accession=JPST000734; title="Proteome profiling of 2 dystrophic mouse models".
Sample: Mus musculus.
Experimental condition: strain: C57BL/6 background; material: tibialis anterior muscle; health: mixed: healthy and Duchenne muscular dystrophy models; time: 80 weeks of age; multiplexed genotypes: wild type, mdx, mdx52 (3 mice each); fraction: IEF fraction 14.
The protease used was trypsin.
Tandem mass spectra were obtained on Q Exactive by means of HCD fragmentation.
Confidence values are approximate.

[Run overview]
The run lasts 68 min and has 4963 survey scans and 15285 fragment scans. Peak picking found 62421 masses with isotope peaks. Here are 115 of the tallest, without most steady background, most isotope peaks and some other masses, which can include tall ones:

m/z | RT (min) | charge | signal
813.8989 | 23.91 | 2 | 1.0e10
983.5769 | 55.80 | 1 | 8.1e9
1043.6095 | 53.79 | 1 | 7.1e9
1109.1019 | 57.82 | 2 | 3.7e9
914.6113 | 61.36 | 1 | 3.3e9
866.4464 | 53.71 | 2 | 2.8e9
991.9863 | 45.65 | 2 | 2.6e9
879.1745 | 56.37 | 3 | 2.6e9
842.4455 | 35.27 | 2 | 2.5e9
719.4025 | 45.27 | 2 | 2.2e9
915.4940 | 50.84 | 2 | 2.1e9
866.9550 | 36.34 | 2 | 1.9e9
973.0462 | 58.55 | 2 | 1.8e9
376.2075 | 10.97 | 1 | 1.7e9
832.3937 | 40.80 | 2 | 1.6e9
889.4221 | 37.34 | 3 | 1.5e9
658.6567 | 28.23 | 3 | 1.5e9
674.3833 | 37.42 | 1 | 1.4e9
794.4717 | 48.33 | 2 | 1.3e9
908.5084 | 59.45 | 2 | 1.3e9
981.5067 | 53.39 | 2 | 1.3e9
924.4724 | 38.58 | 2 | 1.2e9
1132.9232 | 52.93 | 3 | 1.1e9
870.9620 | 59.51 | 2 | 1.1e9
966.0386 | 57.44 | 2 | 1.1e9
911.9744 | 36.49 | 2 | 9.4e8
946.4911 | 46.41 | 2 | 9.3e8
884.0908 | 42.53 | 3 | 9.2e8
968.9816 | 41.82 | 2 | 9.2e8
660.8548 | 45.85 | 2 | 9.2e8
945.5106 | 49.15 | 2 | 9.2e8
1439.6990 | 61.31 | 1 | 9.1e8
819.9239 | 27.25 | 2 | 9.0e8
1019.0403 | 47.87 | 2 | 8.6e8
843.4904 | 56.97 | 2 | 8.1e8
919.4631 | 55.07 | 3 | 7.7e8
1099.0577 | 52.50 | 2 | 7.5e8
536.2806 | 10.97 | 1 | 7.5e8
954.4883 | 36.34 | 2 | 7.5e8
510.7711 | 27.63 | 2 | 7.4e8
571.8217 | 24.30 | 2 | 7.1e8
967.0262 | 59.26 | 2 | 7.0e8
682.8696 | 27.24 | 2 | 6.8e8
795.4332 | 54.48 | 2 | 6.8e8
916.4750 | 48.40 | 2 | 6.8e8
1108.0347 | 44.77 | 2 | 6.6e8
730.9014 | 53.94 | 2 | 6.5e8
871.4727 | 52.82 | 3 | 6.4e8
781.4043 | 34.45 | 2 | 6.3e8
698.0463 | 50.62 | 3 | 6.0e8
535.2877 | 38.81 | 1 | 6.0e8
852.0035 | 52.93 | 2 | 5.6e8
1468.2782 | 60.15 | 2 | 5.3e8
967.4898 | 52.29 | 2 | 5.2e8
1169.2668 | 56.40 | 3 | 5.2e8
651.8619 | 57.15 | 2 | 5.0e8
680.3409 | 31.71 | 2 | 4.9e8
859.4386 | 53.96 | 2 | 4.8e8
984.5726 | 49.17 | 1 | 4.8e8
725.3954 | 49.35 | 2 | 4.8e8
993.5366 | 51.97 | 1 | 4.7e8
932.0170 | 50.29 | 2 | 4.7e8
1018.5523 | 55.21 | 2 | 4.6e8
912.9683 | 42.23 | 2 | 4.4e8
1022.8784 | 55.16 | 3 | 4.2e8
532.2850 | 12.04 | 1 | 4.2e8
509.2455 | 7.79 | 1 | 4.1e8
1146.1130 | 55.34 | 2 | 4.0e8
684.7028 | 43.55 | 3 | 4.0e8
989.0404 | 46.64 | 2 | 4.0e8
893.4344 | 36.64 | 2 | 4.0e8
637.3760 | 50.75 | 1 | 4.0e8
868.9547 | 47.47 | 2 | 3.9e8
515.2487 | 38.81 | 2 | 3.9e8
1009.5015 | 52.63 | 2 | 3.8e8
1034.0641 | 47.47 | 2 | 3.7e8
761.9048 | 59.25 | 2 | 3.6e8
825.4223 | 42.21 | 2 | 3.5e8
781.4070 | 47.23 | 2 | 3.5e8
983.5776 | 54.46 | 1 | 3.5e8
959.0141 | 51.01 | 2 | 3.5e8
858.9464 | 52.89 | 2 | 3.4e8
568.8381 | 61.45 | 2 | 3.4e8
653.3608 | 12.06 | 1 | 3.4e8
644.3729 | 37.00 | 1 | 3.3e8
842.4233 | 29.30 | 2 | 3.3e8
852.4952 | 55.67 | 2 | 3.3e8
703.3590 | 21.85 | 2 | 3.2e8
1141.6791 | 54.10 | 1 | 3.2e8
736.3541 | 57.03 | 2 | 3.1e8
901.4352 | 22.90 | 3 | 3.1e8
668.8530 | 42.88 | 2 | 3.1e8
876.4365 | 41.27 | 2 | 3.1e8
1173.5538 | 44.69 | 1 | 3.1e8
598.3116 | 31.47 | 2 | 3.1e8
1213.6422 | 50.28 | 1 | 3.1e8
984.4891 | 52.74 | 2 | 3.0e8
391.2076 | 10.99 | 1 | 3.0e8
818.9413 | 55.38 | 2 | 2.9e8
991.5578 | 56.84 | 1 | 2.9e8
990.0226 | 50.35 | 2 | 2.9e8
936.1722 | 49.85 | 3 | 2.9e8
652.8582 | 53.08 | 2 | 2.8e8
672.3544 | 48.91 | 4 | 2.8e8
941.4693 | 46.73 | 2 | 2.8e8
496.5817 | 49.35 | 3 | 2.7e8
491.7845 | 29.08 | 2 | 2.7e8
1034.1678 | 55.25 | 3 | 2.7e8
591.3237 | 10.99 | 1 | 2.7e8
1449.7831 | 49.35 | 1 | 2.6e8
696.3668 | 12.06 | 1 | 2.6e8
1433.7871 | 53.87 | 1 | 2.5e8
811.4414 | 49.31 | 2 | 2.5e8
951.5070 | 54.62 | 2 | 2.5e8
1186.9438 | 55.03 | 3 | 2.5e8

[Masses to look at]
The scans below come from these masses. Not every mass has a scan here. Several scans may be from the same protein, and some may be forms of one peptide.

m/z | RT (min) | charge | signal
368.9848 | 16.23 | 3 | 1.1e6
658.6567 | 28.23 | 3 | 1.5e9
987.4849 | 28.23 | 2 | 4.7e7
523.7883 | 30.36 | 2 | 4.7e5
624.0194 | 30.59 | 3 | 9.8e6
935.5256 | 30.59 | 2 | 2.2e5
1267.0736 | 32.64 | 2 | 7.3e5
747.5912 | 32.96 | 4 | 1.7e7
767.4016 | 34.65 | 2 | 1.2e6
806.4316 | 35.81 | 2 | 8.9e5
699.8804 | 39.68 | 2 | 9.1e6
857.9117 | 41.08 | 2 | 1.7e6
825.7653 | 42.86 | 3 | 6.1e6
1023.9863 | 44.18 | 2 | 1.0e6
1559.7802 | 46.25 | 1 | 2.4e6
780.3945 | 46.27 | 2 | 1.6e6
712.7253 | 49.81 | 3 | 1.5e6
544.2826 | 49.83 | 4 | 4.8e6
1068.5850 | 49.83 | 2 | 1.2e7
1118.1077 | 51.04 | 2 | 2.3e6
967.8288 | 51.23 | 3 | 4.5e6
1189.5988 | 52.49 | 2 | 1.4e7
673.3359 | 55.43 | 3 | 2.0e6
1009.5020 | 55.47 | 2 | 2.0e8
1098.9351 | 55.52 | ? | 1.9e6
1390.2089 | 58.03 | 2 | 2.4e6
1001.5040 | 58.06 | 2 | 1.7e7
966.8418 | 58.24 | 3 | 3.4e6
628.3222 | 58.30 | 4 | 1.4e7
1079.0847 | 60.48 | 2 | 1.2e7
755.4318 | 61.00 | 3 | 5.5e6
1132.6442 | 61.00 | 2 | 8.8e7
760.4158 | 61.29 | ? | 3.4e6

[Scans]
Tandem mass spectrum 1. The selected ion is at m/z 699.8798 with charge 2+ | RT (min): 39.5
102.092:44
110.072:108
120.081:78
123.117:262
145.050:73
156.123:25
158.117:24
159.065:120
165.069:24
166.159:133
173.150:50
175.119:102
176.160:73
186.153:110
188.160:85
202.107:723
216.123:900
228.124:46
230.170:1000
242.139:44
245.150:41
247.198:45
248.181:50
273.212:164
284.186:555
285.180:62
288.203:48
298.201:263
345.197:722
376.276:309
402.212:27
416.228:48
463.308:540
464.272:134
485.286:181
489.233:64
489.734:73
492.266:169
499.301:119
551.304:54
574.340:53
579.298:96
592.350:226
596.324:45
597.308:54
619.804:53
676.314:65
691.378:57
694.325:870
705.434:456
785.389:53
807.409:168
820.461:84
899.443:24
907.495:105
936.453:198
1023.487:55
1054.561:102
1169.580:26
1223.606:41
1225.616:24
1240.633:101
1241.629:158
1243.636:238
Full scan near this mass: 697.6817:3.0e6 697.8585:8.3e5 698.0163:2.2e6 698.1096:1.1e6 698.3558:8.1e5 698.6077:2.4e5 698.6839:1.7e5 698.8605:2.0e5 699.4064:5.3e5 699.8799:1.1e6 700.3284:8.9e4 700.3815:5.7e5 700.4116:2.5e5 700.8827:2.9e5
Matches:
#1 [TMT6plex]-DFSDIESK[TMT6plex]: 99%
Peak assignments:
230.170 intact tag
694.325 b_4+
345.197 b_1+
463.308 y_2+
705.434 y_4+
376.276 y_1+
592.350 y_3+
936.453 b_6+
492.266 b_2+
807.409 b_5+
464.272 a_2+
907.495 y_6+
1054.561 y_7+
579.298 b_3+
820.461 y_5+
120.081 imm. F
676.314 b_4-H2O+
1023.487 b_7+
551.304 a_3+
574.340 y_3-H2O+

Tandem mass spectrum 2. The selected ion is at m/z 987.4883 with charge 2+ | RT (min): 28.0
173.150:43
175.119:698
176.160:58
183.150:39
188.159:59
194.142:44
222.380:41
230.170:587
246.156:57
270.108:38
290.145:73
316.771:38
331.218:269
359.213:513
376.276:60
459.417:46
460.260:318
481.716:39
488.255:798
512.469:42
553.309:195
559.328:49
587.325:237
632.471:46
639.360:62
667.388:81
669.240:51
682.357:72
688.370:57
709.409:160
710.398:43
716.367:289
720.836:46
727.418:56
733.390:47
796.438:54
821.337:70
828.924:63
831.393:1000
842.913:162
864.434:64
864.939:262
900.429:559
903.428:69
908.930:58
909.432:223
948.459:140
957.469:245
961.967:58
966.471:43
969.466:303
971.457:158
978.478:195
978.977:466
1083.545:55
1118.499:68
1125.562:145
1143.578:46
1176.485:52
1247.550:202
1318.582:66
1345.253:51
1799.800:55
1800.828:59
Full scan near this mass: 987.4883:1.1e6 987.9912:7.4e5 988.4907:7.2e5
Matches:
#1 [TMT6plex]-EEVEDASEEAPLRDR: 99%
Peak assignments:
831.393 b_5+
488.255 b_2+
175.119 y_1+
230.170 intact tag
900.429 b_14++
359.213 b_1+
978.977 precursor-NH3++
460.260 a_2+
716.367 b_4+
331.218 a_1+
587.325 b_3+
1247.550 b_9+
978.478 precursor-H2O++
842.913 b_13++
709.409 y_6-H2O+
971.457 b_7-H2O+
1125.562 y_10-H2O+
290.145 y_2+
1118.499 b_8+
1318.582 b_10+
639.360 y_5-NH3+
688.370 a_4+
727.418 y_6+
559.328 y_4+
1143.578 y_10+
710.398 y_6-NH3+

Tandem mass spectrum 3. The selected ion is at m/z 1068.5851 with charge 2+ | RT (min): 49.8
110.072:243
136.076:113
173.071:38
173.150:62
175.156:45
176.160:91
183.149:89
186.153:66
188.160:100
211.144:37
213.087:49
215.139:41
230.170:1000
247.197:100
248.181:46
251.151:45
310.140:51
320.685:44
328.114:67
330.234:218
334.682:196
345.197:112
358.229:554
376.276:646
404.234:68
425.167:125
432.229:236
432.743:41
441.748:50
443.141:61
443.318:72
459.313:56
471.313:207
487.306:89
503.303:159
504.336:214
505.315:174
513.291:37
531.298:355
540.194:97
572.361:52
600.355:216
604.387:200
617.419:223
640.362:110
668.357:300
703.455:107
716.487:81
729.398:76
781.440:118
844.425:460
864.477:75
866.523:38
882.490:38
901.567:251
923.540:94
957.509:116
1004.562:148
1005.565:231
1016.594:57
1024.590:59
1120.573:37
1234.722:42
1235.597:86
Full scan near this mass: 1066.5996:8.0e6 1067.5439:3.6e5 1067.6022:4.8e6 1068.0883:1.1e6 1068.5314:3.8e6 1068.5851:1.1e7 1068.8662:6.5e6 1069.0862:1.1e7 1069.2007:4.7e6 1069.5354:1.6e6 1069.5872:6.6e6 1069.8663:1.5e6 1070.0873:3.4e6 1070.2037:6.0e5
Matches:
#1 [TMT6plex]-QLEEDLYDGQVLQK[TMT6plex]: 99%
Peak assignments:
230.170 intact tag
376.276 y_1+
358.229 b_1+
844.425 b_5+
901.567 y_6+
617.419 y_3+
330.234 a_1+
600.355 b_3+
504.336 y_2+
471.313 b_2+
957.509 b_6+
136.076 imm. Y
487.306 y_2-NH3+
1235.597 b_8+
716.487 y_4+
729.398 b_4+
443.318 a_2+
1016.594 y_7+
572.361 a_3+
1120.573 b_7+

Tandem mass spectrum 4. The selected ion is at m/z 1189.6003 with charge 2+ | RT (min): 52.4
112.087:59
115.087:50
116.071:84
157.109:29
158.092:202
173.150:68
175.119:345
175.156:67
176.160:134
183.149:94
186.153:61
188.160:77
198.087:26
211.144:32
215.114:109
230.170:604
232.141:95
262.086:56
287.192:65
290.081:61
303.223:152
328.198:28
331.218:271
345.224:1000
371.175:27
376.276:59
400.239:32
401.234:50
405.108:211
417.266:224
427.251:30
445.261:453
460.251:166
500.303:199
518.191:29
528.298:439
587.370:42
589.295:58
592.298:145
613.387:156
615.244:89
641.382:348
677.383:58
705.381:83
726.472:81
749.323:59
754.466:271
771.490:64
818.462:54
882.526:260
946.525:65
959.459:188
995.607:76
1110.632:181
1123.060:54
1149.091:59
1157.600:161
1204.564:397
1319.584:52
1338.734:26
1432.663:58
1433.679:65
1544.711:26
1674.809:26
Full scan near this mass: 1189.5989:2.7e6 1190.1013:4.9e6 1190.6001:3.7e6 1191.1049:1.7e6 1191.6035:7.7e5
Matches:
#1 [TMT6plex]-TNM[Oxidation]LLQLDGSTPIC[Carbamidomethyl]EDIGR: 99%
Peak assignments:
345.224 y_3+
230.170 intact tag
445.261 b_2+
528.298 b_3-CH4SO+
1204.564 y_11+
641.382 b_4-CH4SO+
175.119 y_1+
331.218 b_1+
754.466 b_5-CH4SO+
882.526 b_6-CH4SO+
417.266 a_2+
405.108 internal C[Carbamidomethyl]ED
158.092 y_1-NH3+
959.459 y_8+
1110.632 b_8-CH4SO+
460.251 y_4+
1157.600 b_8-NH3+
303.223 a_1+
592.298 b_3+
215.114 y_2-NH3+
232.141 y_2+
183.149 internal PI-CO
615.244 internal PIC[Carbamidomethyl]ED
705.381 b_4+
995.607 b_7-CH4SO+
946.525 b_6+
1433.679 y_13+ M+1
290.081 internal C[Carbamidomethyl]E
749.323 y_6+
112.087 imm. R-NH3
1432.663 y_13+
677.383 a_4+
589.295 y_5+
262.086 internal NM[Oxidation]
818.462 b_5+
1319.584 y_12+
211.144 internal PI
427.251 b_2-H2O+
518.191 internal IC[Carbamidomethyl]ED
157.109 y_1-H2O+
328.198 y_3-NH3+
371.175 internal PIC[Carbamidomethyl]

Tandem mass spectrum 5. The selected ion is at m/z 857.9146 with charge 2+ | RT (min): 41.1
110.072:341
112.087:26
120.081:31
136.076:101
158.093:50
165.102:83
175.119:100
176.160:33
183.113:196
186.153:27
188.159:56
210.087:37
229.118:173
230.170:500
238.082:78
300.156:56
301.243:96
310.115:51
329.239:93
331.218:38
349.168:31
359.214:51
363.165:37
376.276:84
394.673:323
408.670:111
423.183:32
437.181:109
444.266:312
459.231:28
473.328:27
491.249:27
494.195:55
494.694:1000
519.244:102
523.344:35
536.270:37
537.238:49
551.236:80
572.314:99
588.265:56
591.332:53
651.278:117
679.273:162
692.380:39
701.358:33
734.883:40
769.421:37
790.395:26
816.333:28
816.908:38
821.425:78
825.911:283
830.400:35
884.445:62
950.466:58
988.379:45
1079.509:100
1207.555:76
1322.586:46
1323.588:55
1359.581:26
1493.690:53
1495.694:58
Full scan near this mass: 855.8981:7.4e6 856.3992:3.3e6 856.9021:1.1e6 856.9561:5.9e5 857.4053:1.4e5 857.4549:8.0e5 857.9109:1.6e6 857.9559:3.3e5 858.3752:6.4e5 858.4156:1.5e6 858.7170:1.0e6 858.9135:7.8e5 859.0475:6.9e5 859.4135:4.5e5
Matches:
#1 [TMT6plex]-VDFTEEEISNM[Oxidation]R: 99%
Peak assignments:
230.170 intact tag
444.266 b_2+
825.911 precursor-CH4SO++
175.119 y_1+
1079.509 b_7+
572.314 y_5-CH4SO+
301.243 a_1+
329.239 b_1+
821.425 b_5+
1207.555 y_10-CH4SO+
950.466 b_6+
1323.588 y_11-CH4SO+ M+1
591.332 b_3+
158.093 y_1-NH3+
1322.586 y_11-CH4SO+
692.380 b_4+
830.400 y_7-CH4SO+
701.358 y_6-CH4SO+
120.081 imm. F
459.231 y_4-CH4SO+
112.087 imm. R-NH3

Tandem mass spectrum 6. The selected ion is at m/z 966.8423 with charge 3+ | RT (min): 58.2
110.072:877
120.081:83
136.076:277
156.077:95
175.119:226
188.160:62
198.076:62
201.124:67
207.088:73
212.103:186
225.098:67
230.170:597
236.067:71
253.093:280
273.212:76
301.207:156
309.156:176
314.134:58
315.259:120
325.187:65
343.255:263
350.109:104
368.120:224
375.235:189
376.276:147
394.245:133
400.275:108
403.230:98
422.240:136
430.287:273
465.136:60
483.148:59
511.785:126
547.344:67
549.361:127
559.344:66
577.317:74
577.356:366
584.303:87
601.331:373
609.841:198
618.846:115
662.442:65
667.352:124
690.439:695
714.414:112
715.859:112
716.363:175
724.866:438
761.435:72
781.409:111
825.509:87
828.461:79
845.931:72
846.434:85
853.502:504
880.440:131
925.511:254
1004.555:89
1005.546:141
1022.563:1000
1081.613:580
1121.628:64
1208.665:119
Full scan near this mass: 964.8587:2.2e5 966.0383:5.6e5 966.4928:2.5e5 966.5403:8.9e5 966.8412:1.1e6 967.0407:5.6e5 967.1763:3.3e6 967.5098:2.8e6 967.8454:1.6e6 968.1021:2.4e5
Matches:
#1 [TMT6plex]-LSFLYLDHN[Deamidated]DLESVPPNLPESLR: 99%
Peak assignments:
1022.563 y_9+
110.072 imm. H
690.439 b_4+
230.170 intact tag
1081.613 b_7+
853.502 b_5+
724.866 b_10++
601.331 y_5+
577.356 b_3+
253.093 internal DH
136.076 imm. Y
430.287 b_2+
343.255 b_1+
925.511 y_8+
175.119 y_1+
368.120 internal DHN[Deamidated]
609.841 b_8++
375.235 y_3+
212.103 internal PN
309.156 internal PPN
716.363 b_10-H2O++ M+1
422.240 internal PPNL
880.440 b_13-H2O++
549.361 a_3+
511.785 y_9++
667.352 b_9++
315.259 a_1+
1208.665 y_11+
714.414 y_6+
715.859 b_10-H2O++
781.409 b_11++
1004.555 y_9-H2O+
825.509 a_5+
584.303 y_5-NH3+
846.434 b_12++ M+1
120.081 imm. F
828.461 y_7+
845.931 b_12++
225.098 internal DH-CO
201.124 internal SL
559.344 b_3-H2O+
662.442 a_4+
325.187 internal PNL
1121.628 y_10+
483.148 internal DHN[Deamidated]D
314.134 internal PES

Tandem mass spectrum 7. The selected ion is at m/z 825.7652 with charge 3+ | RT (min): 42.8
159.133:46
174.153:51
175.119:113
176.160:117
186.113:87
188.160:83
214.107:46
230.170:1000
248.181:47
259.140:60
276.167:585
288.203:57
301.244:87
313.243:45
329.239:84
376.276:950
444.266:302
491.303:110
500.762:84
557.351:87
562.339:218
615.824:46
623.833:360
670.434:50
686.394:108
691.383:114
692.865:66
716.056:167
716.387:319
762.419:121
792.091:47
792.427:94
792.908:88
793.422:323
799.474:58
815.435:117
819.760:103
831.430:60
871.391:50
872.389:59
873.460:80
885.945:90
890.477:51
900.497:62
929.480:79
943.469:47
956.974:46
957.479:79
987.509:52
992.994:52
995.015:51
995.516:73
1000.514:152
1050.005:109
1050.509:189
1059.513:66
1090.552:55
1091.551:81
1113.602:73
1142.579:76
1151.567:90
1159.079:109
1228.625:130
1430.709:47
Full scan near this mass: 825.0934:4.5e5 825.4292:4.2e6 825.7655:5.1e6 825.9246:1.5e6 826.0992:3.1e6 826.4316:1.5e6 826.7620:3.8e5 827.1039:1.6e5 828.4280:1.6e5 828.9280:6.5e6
Matches:
#1 [TMT6plex]-LDK[Succinyl]ENAIDRAEQAEADK[TMT6plex] at M+1: 45%
#2 [TMT6plex]-LDK[Succinyl]ENALDRAEQAEADK[TMT6plex] at M+1: 45%
These differ only by I and L, which have the same mass.
Peak assignments, taking the likeliest candidate:
230.170 intact tag
376.276 y_1+
623.833 y_9++
562.339 y_3+
1050.509 b_16++ M+1
1000.514 b_6+
1228.625 b_8+
762.419 y_5+
815.435 b_4+
691.383 y_4+
491.303 y_2+
1050.005 b_16++
686.394 b_3+
819.760 precursor-NH3+++
885.945 y_14-H2O++
792.908 b_11++
500.762 b_6++
1091.551 y_8+ M+1
873.460 y_6-NH3+
929.480 b_5+
957.479 b_14++ M+1
1113.602 b_7+
692.865 b_9++
1090.552 y_8+
890.477 y_6+
956.974 b_14++

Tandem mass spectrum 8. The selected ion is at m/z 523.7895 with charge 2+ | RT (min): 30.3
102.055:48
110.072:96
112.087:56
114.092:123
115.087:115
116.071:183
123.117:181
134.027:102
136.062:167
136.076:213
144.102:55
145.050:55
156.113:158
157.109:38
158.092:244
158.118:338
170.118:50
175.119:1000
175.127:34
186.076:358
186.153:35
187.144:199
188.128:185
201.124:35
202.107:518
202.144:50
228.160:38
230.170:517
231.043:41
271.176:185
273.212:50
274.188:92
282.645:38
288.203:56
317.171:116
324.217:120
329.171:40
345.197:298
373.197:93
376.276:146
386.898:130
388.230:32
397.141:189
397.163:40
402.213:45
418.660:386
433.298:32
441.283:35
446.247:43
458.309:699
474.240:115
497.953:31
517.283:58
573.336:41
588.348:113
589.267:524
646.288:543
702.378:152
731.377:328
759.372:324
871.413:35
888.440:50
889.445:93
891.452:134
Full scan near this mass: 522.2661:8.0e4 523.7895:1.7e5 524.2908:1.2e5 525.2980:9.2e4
Matches:
#1 [TMT6plex]-DEDGLLR: 99%
Peak assignments:
175.119 y_1+
458.309 y_4+
646.288 b_4+
589.267 b_3+
230.170 intact tag
731.377 a_5+
759.372 b_5+
345.197 b_1+
158.092 y_1-NH3+
271.176 y_2-NH3+
702.378 y_6+
474.240 b_2+
288.203 y_2+
112.087 imm. R-NH3
102.055 imm. E
446.247 a_2+
573.336 y_5+
157.109 y_1-H2O+
441.283 y_4-NH3+

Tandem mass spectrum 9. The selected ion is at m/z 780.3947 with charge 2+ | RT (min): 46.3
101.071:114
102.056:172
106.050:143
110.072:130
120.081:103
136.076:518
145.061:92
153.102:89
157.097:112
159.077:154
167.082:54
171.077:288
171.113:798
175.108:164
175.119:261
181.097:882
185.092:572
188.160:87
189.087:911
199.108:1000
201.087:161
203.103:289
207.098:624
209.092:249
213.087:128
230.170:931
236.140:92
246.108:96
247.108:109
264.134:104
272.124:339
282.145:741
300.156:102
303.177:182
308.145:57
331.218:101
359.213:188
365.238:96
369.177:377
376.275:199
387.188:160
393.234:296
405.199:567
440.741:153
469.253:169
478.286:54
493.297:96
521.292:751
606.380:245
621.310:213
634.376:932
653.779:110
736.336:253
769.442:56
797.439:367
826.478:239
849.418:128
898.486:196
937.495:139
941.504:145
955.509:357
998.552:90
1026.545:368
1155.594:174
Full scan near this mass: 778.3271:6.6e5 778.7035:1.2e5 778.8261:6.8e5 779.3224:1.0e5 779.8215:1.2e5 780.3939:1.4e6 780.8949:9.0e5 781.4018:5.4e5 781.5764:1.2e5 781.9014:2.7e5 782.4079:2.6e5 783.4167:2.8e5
Matches:
#1 [TMT6plex]-YQLYTGAEPTTS: 99%
Peak assignments:
634.376 b_3+
230.170 intact tag
189.087 y_2-H2O+
521.292 b_2+
282.145 internal PTT-H2O
207.098 y_2+
405.199 y_4+
136.076 imm. Y
1026.545 b_7+
797.439 b_4+
955.509 b_6+
393.234 b_1+
606.380 a_3+
898.486 b_5+
1155.594 b_8+
102.056 imm. E
387.188 y_4-H2O+
106.050 y_1+
937.495 b_6-H2O+
101.071 imm. Q
300.156 internal PTT
365.238 a_1+
493.297 a_2+
998.552 a_7+
308.145 y_3+
769.442 a_4+

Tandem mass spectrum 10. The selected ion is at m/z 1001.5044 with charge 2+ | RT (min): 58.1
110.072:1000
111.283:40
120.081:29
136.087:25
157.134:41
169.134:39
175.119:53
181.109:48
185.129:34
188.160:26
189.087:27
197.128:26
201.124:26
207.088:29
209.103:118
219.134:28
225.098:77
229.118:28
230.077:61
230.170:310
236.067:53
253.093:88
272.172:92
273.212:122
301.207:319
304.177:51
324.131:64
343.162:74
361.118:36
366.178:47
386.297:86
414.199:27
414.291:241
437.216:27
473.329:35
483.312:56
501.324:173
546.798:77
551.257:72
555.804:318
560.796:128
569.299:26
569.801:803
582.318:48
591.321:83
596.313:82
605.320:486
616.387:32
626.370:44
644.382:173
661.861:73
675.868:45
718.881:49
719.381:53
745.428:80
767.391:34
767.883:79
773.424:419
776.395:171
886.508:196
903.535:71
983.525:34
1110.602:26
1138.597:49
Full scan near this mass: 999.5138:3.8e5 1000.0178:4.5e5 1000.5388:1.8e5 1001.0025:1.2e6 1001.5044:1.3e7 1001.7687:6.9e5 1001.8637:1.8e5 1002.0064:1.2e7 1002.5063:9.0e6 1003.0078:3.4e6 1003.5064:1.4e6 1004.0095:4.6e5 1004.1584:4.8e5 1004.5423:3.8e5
Matches:
#1 [TMT6plex]-AISE[Methyl]ELDHALNDMTSI: 90%
Peak assignments:
110.072 imm. H
569.801 b_8++
605.320 b_9++
773.424 b_5+
301.207 b_1+
230.170 intact tag
414.291 b_2+
886.508 b_6+
644.382 b_4+
501.324 b_3+
776.395 b_12++
560.796 b_8-H2O++
273.212 a_1+
209.103 internal HA
253.093 internal DH
386.297 a_2+
596.313 b_9-H2O++
745.428 a_5+
767.883 b_12-NH3++
225.098 internal DH-CO
343.162 internal LND
661.861 b_10++
324.131 internal DHA
230.077 internal ND
483.312 b_3-H2O+
719.381 b_11++ M+1
1138.597 b_8+
718.881 b_11++
181.109 internal HA-CO
366.178 internal LDH
626.370 b_4-H2O+
157.134 internal AL-CO
361.118 internal NDM
473.329 a_3+
767.391 b_12-H2O++
983.525 b_7-H2O+
185.129 internal AL
616.387 a_4+
229.118 internal LD
219.134 y_2+
189.087 internal TS
437.216 internal LDHA
414.199 internal ALND
201.124 y_2-H2O+
1110.602 a_8+

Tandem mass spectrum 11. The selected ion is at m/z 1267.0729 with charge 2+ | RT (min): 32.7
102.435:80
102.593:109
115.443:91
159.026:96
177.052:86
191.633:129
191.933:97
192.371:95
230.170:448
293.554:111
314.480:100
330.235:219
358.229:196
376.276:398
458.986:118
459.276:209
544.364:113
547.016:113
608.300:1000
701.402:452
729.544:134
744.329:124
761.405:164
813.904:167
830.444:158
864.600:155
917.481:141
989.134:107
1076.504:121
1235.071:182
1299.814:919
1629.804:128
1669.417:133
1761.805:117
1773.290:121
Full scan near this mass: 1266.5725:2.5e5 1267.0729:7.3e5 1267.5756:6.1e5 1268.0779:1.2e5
Matches:
#1 [TMT6plex]-QTLEESQSM[Oxidation]GSWEADSSTASR at M+1: 75%
#2 [TMT6plex]-QTLEESQSMGSW[Oxidation]EADSSTASR at M+1: 15%
The site of the modification is ambiguous.
Peak assignments, taking the likeliest candidate:
608.300 y_6+
701.402 b_4+
230.170 intact tag
330.235 a_1+
459.276 b_2+
358.229 b_1+
830.444 b_5+
917.481 b_6+
544.364 a_3+

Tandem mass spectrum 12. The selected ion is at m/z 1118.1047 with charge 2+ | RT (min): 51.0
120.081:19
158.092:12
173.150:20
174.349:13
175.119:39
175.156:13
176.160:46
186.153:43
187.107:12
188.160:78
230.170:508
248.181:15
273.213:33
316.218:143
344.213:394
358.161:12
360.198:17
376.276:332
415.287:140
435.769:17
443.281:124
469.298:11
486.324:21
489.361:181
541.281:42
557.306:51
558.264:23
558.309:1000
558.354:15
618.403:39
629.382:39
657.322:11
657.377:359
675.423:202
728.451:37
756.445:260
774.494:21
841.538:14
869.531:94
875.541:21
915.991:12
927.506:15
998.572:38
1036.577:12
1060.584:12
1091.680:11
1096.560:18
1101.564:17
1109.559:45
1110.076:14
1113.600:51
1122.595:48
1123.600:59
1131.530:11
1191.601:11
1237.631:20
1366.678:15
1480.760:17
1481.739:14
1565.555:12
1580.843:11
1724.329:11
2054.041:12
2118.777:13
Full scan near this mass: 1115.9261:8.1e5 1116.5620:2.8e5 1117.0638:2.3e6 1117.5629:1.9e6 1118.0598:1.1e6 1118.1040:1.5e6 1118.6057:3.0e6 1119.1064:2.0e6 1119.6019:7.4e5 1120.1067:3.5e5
Matches:
#1 [TMT6plex]-NVDVVLEDSC[Carbamidomethyl]TVGEIK[TMT6plex]: 99%
Peak assignments:
558.309 b_3+
230.170 intact tag
344.213 b_1+
657.377 b_4+
376.276 y_1+
756.445 b_5+
675.423 y_4+
489.361 y_2+
316.218 a_1+
415.287 a_2+
443.281 b_2+
869.531 b_6+
1123.600 y_8+ M+1
1113.600 b_8+
1122.595 y_8+
541.281 b_3-NH3+
618.403 y_3+
629.382 a_4+
998.572 b_7+
728.451 a_5+
774.494 y_5+
875.541 y_6+
1237.631 y_9+
1366.678 y_10+
841.538 a_6+
358.161 internal LED

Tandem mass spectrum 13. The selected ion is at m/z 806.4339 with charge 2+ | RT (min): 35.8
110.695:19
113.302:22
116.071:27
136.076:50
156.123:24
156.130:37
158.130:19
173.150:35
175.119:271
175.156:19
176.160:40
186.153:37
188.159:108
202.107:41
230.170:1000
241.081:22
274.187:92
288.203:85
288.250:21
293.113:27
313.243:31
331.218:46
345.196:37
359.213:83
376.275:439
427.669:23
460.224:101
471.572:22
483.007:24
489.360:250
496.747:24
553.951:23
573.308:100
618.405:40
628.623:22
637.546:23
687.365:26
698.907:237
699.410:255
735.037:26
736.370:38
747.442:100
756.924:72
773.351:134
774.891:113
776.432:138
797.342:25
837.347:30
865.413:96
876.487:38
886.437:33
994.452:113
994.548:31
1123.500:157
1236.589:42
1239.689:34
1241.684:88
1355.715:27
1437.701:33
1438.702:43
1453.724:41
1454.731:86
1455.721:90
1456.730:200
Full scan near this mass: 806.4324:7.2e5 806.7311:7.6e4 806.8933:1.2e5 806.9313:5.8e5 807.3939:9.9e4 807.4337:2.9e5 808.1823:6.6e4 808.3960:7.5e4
Matches:
#1 [TMT6plex]-DK[Succinyl]YEEEIK[TMT6plex]: 90%
Peak assignments:
230.170 intact tag
376.275 y_1+
489.360 y_2+
1123.500 b_6+
994.452 b_5+
747.442 y_4+
573.308 b_2+
865.413 b_4+
136.076 imm. Y
1236.589 b_7+
618.405 y_3+
876.487 y_5+
736.370 b_3+
345.196 b_1+

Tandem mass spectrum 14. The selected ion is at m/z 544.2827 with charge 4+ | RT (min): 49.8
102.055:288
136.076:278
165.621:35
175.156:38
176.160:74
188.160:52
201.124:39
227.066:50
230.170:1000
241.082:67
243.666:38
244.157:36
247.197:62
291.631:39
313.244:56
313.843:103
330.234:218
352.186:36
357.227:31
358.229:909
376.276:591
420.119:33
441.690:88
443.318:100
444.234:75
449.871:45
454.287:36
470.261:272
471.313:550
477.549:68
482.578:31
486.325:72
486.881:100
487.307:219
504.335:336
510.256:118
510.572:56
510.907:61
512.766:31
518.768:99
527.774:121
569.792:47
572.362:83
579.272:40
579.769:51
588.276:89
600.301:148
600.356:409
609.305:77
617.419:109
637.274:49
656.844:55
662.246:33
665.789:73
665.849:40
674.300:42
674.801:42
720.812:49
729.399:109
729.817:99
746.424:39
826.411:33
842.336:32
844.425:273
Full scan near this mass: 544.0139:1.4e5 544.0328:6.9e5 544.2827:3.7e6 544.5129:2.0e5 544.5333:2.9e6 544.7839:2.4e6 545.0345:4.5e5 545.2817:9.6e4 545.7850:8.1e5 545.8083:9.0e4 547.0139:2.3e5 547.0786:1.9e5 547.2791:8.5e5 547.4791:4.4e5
Relative to scan 3, this peptide measures about 37.95 Da heavier. Recurring here: that scan's b_1+, b_2+, b_3+, b_4+, b_5+, y_1+, y_2+ and y_3+.
Matches:
#1 [TMT6plex]-QLEEDLYDGQVLQK[TMT6plex] with a calcium ion in place of two protons (+37.947 Da) (unlocalised): 90%
Peak assignments:
230.170 intact tag
358.229 b_1+
376.276 y_1+
471.313 b_2+
600.356 b_3+
504.335 y_2+
102.055 imm. E
136.076 imm. Y
844.425 b_5+
487.307 y_2-NH3+
330.234 a_1+
600.301 y_8-H2O++
527.774 y_7++
617.419 y_3+
729.399 b_4+
443.318 a_2+
518.768 y_7-H2O++
572.362 a_3+
609.305 y_8++
486.325 y_2-H2O+
656.844 y_9-H2O++
665.849 y_9++
244.157 y_2-NH3++
454.287 b_2-NH3+
826.411 b_5-H2O+

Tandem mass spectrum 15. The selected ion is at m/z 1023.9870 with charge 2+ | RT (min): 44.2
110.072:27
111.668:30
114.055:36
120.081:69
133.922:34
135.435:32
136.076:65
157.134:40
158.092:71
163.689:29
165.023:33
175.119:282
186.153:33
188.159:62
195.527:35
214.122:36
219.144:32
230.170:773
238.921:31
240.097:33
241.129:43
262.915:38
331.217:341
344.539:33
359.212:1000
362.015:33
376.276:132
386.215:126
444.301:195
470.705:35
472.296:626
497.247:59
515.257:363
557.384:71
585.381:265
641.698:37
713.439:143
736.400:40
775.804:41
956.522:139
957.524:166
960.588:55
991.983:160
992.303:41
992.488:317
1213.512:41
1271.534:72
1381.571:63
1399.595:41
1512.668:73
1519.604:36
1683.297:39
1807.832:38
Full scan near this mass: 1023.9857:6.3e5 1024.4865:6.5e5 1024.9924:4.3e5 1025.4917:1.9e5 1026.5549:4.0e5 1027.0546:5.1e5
Matches:
#1 [TMT6plex]-ELIQGGEYFSDEQM[Oxidation]R: 90%
Peak assignments:
359.212 b_1+
230.170 intact tag
472.296 b_2+
515.257 y_4-CH4SO+
331.217 a_1+
992.488 precursor-CH4SO++ M+1
175.119 y_1+
585.381 b_3+
444.301 a_2+
957.524 b_7+ M+1
991.983 precursor-CH4SO++
713.439 b_4+
956.522 b_7+
386.215 y_3-CH4SO+
557.384 a_3+
158.092 y_1-NH3+
120.081 imm. F
136.076 imm. Y
1213.512 y_10-CH4SO+

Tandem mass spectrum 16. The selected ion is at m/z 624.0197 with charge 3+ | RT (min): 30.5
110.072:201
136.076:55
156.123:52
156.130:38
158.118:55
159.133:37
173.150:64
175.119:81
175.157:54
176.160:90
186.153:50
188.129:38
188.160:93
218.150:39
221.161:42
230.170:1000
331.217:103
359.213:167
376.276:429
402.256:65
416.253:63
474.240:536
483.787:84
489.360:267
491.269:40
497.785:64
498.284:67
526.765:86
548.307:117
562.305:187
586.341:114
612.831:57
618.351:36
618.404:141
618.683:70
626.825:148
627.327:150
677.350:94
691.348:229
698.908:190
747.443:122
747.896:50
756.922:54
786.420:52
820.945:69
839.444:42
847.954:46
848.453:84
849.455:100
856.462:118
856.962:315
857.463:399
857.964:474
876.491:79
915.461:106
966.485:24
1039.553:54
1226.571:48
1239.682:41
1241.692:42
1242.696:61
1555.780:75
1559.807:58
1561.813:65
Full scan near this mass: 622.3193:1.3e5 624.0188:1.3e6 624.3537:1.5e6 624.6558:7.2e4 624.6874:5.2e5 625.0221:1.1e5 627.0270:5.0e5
Against scan 13, this peptide measures about 258.18 Da heavier. Recurring here: that scan's y_1+, y_2+, y_3+, y_4+ and y_5+.
Matches:
#1 [TMT6plex]-EDK[TMT6plex]YEEEIK[TMT6plex]: 99%
Peak assignments:
230.170 intact tag
474.240 b_2+
376.276 y_1+
489.360 y_2+
691.348 b_7++
698.908 y_7++
562.305 b_5++
359.213 b_1+
627.327 b_6++ M+1
626.825 b_6++
618.404 y_3+
747.443 y_4+
331.217 a_1+
876.491 y_5+
618.683 precursor-NH3+++ M+1
498.284 b_4++ M+1
497.785 b_4++
416.253 b_3++
136.076 imm. Y
1039.553 y_6+
747.896 b_8++
618.351 precursor-NH3+++

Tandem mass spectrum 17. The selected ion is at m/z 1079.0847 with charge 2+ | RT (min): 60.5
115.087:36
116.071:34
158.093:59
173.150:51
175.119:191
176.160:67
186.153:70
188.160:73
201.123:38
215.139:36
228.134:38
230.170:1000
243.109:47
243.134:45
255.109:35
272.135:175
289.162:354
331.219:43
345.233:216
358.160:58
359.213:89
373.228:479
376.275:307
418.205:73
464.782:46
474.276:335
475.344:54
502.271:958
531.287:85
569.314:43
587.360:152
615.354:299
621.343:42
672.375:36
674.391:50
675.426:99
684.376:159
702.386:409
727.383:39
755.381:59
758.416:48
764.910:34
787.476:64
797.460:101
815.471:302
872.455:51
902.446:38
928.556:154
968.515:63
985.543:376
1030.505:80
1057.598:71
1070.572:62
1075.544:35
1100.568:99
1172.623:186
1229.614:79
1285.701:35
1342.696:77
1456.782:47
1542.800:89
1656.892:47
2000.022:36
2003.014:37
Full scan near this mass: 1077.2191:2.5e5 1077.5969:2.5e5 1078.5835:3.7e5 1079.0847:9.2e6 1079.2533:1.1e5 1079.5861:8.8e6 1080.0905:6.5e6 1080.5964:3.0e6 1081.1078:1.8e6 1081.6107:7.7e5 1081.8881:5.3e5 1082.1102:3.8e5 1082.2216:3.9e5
Matches:
#1 [TMT6plex]-E[Methyl]EISLLEDLNQVIENR: 70%
#2 [TMT6plex]-EE[Methyl]ISLLEDLNQVIENR: 20%
The site of the modification is ambiguous.
Peak assignments, taking the likeliest candidate:
230.170 intact tag
502.271 b_2+
373.228 b_1+
702.386 b_4+
985.543 y_8+
289.162 y_2+
474.276 a_2+
815.471 b_5+
615.354 b_3+
345.233 a_1+
175.119 y_1+
1172.623 b_8+
272.135 y_2-NH3+
684.376 b_4-H2O+
928.556 b_6+
587.360 a_3+
797.460 b_5-H2O+
1100.568 y_9+
1542.800 y_13+
531.287 y_4+
1229.614 y_10+
1342.696 y_11+
418.205 y_3+
1057.598 b_7+
787.476 a_5+
968.515 y_8-NH3+
1070.572 precursor-NH3++
158.093 y_1-NH3+
358.160 internal LED
872.455 y_7+
674.391 a_4+
758.416 y_6+
243.109 internal NQ
243.134 internal EI
228.134 internal LN
201.123 internal IS
215.139 internal EI-CO
1285.701 b_9+

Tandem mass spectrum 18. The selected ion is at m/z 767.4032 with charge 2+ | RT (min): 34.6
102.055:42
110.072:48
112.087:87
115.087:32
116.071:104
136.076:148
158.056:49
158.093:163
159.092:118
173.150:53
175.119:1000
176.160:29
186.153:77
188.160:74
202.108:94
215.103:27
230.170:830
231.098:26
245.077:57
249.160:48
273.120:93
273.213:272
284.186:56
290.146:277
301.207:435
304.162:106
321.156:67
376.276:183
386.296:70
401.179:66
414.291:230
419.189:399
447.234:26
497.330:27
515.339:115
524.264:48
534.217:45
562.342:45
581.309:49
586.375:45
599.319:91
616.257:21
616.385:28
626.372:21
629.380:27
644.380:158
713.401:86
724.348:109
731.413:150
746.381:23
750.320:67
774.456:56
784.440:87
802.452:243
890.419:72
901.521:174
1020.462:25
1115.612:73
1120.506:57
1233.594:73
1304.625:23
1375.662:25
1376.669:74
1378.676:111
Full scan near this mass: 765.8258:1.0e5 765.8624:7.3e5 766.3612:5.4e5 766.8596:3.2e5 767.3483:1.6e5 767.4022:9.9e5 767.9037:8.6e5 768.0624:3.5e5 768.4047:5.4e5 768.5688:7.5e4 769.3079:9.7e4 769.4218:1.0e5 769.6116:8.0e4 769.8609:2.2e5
Matches:
#1 [TMT6plex]-ALTESAVVDEDR: 99%
Peak assignments:
175.119 y_1+
230.170 intact tag
301.207 b_1+
419.189 y_3+
290.146 y_2+
273.213 a_1+
802.452 b_6+
414.291 b_2+
901.521 b_7+
158.093 y_1-NH3+
644.380 b_4+
731.413 b_5+
515.339 b_3+
273.120 y_2-NH3+
784.440 b_6-H2O+
112.087 imm. R-NH3
713.401 b_5-H2O+
1233.594 y_11+
1115.612 b_9+
890.419 y_8+
386.296 a_2+
401.179 y_3-H2O+
245.077 internal DE
1120.506 y_10+
774.456 a_6+
534.217 y_4+
102.055 imm. E
616.385 a_4+
215.103 internal VD
497.330 b_3-H2O+
231.098 internal TE
616.257 y_5-NH3+
626.372 b_4-H2O+

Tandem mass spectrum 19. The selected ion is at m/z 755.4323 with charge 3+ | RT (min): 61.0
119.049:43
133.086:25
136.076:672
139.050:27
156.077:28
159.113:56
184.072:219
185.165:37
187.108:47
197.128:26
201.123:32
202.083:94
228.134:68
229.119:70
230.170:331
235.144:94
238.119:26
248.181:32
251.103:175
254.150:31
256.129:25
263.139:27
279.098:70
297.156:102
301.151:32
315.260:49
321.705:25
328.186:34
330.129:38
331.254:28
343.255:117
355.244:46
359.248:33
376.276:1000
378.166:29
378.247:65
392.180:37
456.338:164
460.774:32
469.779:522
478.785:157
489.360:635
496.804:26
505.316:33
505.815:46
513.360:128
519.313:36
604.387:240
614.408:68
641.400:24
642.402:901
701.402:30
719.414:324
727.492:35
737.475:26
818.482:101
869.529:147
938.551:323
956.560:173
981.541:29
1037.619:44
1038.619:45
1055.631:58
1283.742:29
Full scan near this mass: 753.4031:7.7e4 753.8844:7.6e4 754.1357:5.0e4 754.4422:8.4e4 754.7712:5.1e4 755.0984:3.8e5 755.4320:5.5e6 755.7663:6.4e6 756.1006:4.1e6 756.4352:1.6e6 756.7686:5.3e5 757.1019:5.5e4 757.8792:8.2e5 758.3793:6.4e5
Matches:
#1 [TMT6plex]-LLGEINSVIDYVDDIK[TMT6plex]: 99%
Peak assignments:
376.276 y_1+
642.402 b_4+
136.076 imm. Y
489.360 y_2+
230.170 intact tag
719.414 y_4+
938.551 b_7-H2O+
604.387 y_3+
184.072 internal NS-H2O
251.103 internal DY-CO
956.560 b_7+
456.338 b_2+
869.529 b_6+
513.360 b_3+
343.255 b_1+
818.482 y_5+
202.083 internal NS
235.144 internal YV-CO
229.119 internal ID
279.098 internal DY
614.408 a_4+
228.134 internal IN
1055.631 b_8+
159.113 internal SV-CO
315.260 a_1+
187.108 internal SV
1038.619 b_8-H2O+ M+1
1037.619 b_8-H2O+
330.129 internal VDD
392.180 internal IDY
328.186 internal VID
359.248 y_1-NH3+
301.151 internal NSV
201.123 internal ID-CO
701.402 y_4-H2O+
378.166 internal DYV
1283.742 b_10+
981.541 y_6+
263.139 internal YV
737.475 b_5-H2O+

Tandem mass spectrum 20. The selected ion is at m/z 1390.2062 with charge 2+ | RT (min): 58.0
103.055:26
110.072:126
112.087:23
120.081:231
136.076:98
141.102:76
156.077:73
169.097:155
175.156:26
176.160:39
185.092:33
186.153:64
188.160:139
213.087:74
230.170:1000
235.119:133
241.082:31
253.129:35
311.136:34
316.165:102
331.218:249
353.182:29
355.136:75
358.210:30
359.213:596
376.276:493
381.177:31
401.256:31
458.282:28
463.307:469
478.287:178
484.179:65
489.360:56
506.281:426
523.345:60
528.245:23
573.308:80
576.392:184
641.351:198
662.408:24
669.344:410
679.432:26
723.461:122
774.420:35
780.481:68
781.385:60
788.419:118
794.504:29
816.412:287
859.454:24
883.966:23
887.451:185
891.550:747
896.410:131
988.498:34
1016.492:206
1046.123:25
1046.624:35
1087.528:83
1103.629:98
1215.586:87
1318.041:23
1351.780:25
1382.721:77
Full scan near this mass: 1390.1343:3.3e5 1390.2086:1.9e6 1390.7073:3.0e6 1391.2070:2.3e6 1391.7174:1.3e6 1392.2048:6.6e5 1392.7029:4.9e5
Matches:
#1 [TMT6plex]-EFYFAEAQEANFPDPAFISK[TMT6plex]: 99%
Peak assignments:
230.170 intact tag
891.550 y_6+
359.213 b_1+
376.276 y_1+
463.307 y_2+
506.281 b_2+
669.344 b_3+
816.412 b_4+
331.218 a_1+
120.081 imm. F
1016.492 b_6+
641.351 a_3+
887.451 b_5+
576.392 y_3+
478.287 a_2+
169.097 internal PA
723.461 y_4+
788.419 a_4+
316.165 internal PAF
1103.629 y_8+
136.076 imm. Y
1215.586 b_8+
1087.528 b_7+
141.102 internal PA-CO
213.087 internal PD
988.498 a_6+
311.136 internal FY
185.092 internal PD-CO
381.177 internal PDPA
794.504 y_5+
859.454 a_5+
528.245 internal PDPAF

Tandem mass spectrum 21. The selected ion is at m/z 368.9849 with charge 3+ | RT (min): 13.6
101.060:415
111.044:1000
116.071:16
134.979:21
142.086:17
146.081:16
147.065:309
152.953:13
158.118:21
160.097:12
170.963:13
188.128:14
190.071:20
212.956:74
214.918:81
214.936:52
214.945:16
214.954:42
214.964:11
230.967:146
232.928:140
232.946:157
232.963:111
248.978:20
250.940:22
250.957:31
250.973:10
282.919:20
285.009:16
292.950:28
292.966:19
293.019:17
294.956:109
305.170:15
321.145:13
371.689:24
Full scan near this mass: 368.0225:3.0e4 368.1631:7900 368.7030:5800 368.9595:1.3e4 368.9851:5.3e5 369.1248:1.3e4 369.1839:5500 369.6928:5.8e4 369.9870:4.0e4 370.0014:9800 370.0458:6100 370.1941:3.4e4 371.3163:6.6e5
Matches: unidentified

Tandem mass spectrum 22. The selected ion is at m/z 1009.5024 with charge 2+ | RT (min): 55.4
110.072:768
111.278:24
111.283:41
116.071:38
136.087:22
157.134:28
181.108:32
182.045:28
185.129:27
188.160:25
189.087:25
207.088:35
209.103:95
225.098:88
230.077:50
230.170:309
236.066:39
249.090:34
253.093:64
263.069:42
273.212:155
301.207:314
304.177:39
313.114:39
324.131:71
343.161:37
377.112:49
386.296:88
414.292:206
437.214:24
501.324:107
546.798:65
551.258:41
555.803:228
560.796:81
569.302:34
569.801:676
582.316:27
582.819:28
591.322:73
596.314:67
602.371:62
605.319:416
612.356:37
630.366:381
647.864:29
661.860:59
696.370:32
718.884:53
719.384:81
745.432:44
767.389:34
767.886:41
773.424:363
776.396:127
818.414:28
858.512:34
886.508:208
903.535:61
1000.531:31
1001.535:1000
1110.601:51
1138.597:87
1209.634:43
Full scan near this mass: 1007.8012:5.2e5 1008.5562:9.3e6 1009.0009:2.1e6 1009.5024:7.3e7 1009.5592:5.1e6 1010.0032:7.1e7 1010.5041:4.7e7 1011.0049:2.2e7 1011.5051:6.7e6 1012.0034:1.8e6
Relative to scan 10, the neutral mass is about 16.00 Da heavier. Shared peaks include scan 10's b_5+, b_6+, b_8+, b_8++, b_9++, b_10++, b_11++ and b_12++.
Matches:
#1 [TMT6plex]-AISEE[Methyl]LDHALNDM[Oxidation]TSI: 90%
Peak assignments:
1001.535 b_7+
110.072 imm. H
569.801 b_8++
605.319 b_9++
630.366 b_4+
773.424 b_5+
301.207 b_1+
230.170 intact tag
886.508 b_6+
414.292 b_2+
273.212 a_1+
776.396 b_12++
501.324 b_3+
209.103 internal HA
386.296 a_2+
225.098 internal DH-CO
1138.597 b_8+
719.384 b_11++ M+1
560.796 b_8-H2O++
324.131 internal DHA
596.314 b_9-H2O++
253.093 internal DH
602.371 a_4+
661.860 b_10++
718.884 b_11++
1110.601 a_8+
230.077 internal ND
377.112 internal NDM[Oxidation]
745.432 a_5+
1209.634 b_9+
263.069 internal DM[Oxidation]
767.886 b_12-NH3++
343.161 internal LND
612.356 b_4-H2O+
858.512 a_6+
249.090 internal M[Oxidation]T
767.389 b_12-H2O++
181.108 internal HA-CO
157.134 internal AL-CO
185.129 internal AL
189.087 internal TS
437.214 internal LDHA

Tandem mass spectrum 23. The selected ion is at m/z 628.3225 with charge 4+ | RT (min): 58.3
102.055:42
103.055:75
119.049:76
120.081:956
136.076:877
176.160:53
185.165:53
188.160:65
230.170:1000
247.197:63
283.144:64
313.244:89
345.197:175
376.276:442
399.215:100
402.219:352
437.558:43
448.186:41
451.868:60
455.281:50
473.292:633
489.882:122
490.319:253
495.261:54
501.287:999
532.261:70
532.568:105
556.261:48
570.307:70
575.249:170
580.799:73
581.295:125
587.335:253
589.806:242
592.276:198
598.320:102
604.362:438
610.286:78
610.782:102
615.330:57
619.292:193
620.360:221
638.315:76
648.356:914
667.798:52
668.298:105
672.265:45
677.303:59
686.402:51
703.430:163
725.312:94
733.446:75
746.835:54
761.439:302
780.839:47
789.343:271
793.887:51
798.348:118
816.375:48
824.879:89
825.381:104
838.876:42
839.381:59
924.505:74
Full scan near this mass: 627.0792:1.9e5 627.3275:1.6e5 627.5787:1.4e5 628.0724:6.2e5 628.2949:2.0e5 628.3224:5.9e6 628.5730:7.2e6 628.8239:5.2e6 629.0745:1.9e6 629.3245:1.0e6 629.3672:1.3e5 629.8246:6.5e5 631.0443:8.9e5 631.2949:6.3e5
Matches:
#1 [TMT6plex]-DGVFLYFEDNAGVIVNNK[TMT6plex] plus a calcium ion in place of two protons (+37.947 Da), site not determined: 90%
Peak assignments:
230.170 intact tag
501.287 b_3+
120.081 imm. F
648.356 b_4+
136.076 imm. Y
473.292 a_3+
376.276 y_1+
604.362 y_3+
402.219 b_2+
761.439 b_5+
587.335 y_3-NH3+
490.319 y_2+
620.360 a_4+
345.197 b_1+
703.430 y_4+
733.446 a_5+
924.505 b_6+
793.887 y_12++
686.402 y_4-NH3+
102.055 imm. E

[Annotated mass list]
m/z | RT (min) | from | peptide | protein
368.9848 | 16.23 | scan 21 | unassigned | -
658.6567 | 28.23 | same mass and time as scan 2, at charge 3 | [TMT6plex]-EEVEDASEEAPLRDR | a variant or close relative of Srl
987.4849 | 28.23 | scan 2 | [TMT6plex]-EEVEDASEEAPLRDR | a variant or close relative of Srl
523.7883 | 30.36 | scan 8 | [TMT6plex]-DEDGLLR | Clybl
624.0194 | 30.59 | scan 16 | [TMT6plex]-EDK[TMT6plex]YEEEIK[TMT6plex] | Tpm1 (or a close relative)
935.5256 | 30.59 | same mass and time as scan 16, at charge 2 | [TMT6plex]-EDK[TMT6plex]YEEEIK[TMT6plex] | Tpm1 (or a close relative)
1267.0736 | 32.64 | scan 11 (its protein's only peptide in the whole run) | [TMT6plex]-QTLEESQSM[Oxidation]GSWEADSSTASR at M+1 (site uncertain) | Styxl2 (rests on one peptide)
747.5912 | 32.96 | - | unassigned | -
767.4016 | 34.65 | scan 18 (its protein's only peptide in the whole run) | [TMT6plex]-ALTESAVVDEDR | Serac1 (rests on one peptide)
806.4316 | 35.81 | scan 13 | [TMT6plex]-DK[Succinyl]YEEEIK[TMT6plex] | Tpm1 (or a close relative)
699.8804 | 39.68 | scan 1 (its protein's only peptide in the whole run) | [TMT6plex]-DFSDIESK[TMT6plex] | Lpl (rests on one peptide)
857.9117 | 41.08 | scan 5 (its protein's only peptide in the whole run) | [TMT6plex]-VDFTEEEISNM[Oxidation]R | Iqgap2 (rests on one peptide)
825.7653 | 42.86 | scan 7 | [TMT6plex]-LDK[Succinyl]ENAIDRAEQAEADK[TMT6plex] at M+1 (I or L uncertain) | Tpm1 (or a close relative)
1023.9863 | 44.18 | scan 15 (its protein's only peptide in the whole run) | [TMT6plex]-ELIQGGEYFSDEQM[Oxidation]R | Ccdc97 (rests on one peptide)
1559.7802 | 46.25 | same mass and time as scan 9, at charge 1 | [TMT6plex]-YQLYTGAEPTTS | Srl
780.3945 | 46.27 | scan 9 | [TMT6plex]-YQLYTGAEPTTS | Srl
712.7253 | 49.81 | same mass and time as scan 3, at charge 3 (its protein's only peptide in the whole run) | [TMT6plex]-QLEEDLYDGQVLQK[TMT6plex] | Parvb (rests on one peptide)
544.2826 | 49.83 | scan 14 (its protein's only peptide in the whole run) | [TMT6plex]-QLEEDLYDGQVLQK[TMT6plex] plus a calcium ion in place of two protons (+37.947 Da), site not determined | Parvb (rests on one peptide)
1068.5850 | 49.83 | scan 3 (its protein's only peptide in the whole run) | [TMT6plex]-QLEEDLYDGQVLQK[TMT6plex] | Parvb (rests on one peptide)
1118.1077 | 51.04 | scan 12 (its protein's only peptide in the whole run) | [TMT6plex]-NVDVVLEDSC[Carbamidomethyl]TVGEIK[TMT6plex] | Faf1 (rests on one peptide)
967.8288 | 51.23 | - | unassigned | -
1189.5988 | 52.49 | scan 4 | [TMT6plex]-TNM[Oxidation]LLQLDGSTPIC[Carbamidomethyl]EDIGR | Pmpcb
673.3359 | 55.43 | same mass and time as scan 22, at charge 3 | [TMT6plex]-AISEE[Methyl]LDHALNDM[Oxidation]TSI | Tpm1
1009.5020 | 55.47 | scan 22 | [TMT6plex]-AISEE[Methyl]LDHALNDM[Oxidation]TSI | Tpm1
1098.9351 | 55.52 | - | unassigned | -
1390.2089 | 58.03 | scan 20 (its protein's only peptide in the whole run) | [TMT6plex]-EFYFAEAQEANFPDPAFISK[TMT6plex] | Serpind1 (rests on one peptide)
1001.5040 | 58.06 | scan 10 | [TMT6plex]-AISE[Methyl]ELDHALNDMTSI | Tpm1
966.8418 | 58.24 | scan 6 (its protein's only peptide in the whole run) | [TMT6plex]-LSFLYLDHN[Deamidated]DLESVPPNLPESLR | Ogn (rests on one peptide)
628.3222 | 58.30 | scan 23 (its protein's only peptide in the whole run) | [TMT6plex]-DGVFLYFEDNAGVIVNNK[TMT6plex] with a calcium ion in place of two protons (+37.947 Da) (unlocalised) | Rpl23 (rests on one peptide)
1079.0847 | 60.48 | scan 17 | [TMT6plex]-E[Methyl]EISLLEDLNQVIENR (site uncertain) | Srl
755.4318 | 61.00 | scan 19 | [TMT6plex]-LLGEINSVIDYVDDIK[TMT6plex] | Lama2
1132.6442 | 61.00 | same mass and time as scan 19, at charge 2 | [TMT6plex]-LLGEINSVIDYVDDIK[TMT6plex] | Lama2
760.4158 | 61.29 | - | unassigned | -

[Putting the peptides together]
- Scans 2, 9 and 17: 3 peptides of Sarcalumenin (Srl, Q7TQ48) or of its close relatives.
- Scans 7, 10, 13, 16 and 22: 4 peptides of Tropomyosin alpha-1 chain (Tpm1, P58771). These scans cover residues 13-29, 218-226 and 269-284 of its 284 residues. 3 of the peptides could also come from a close relative.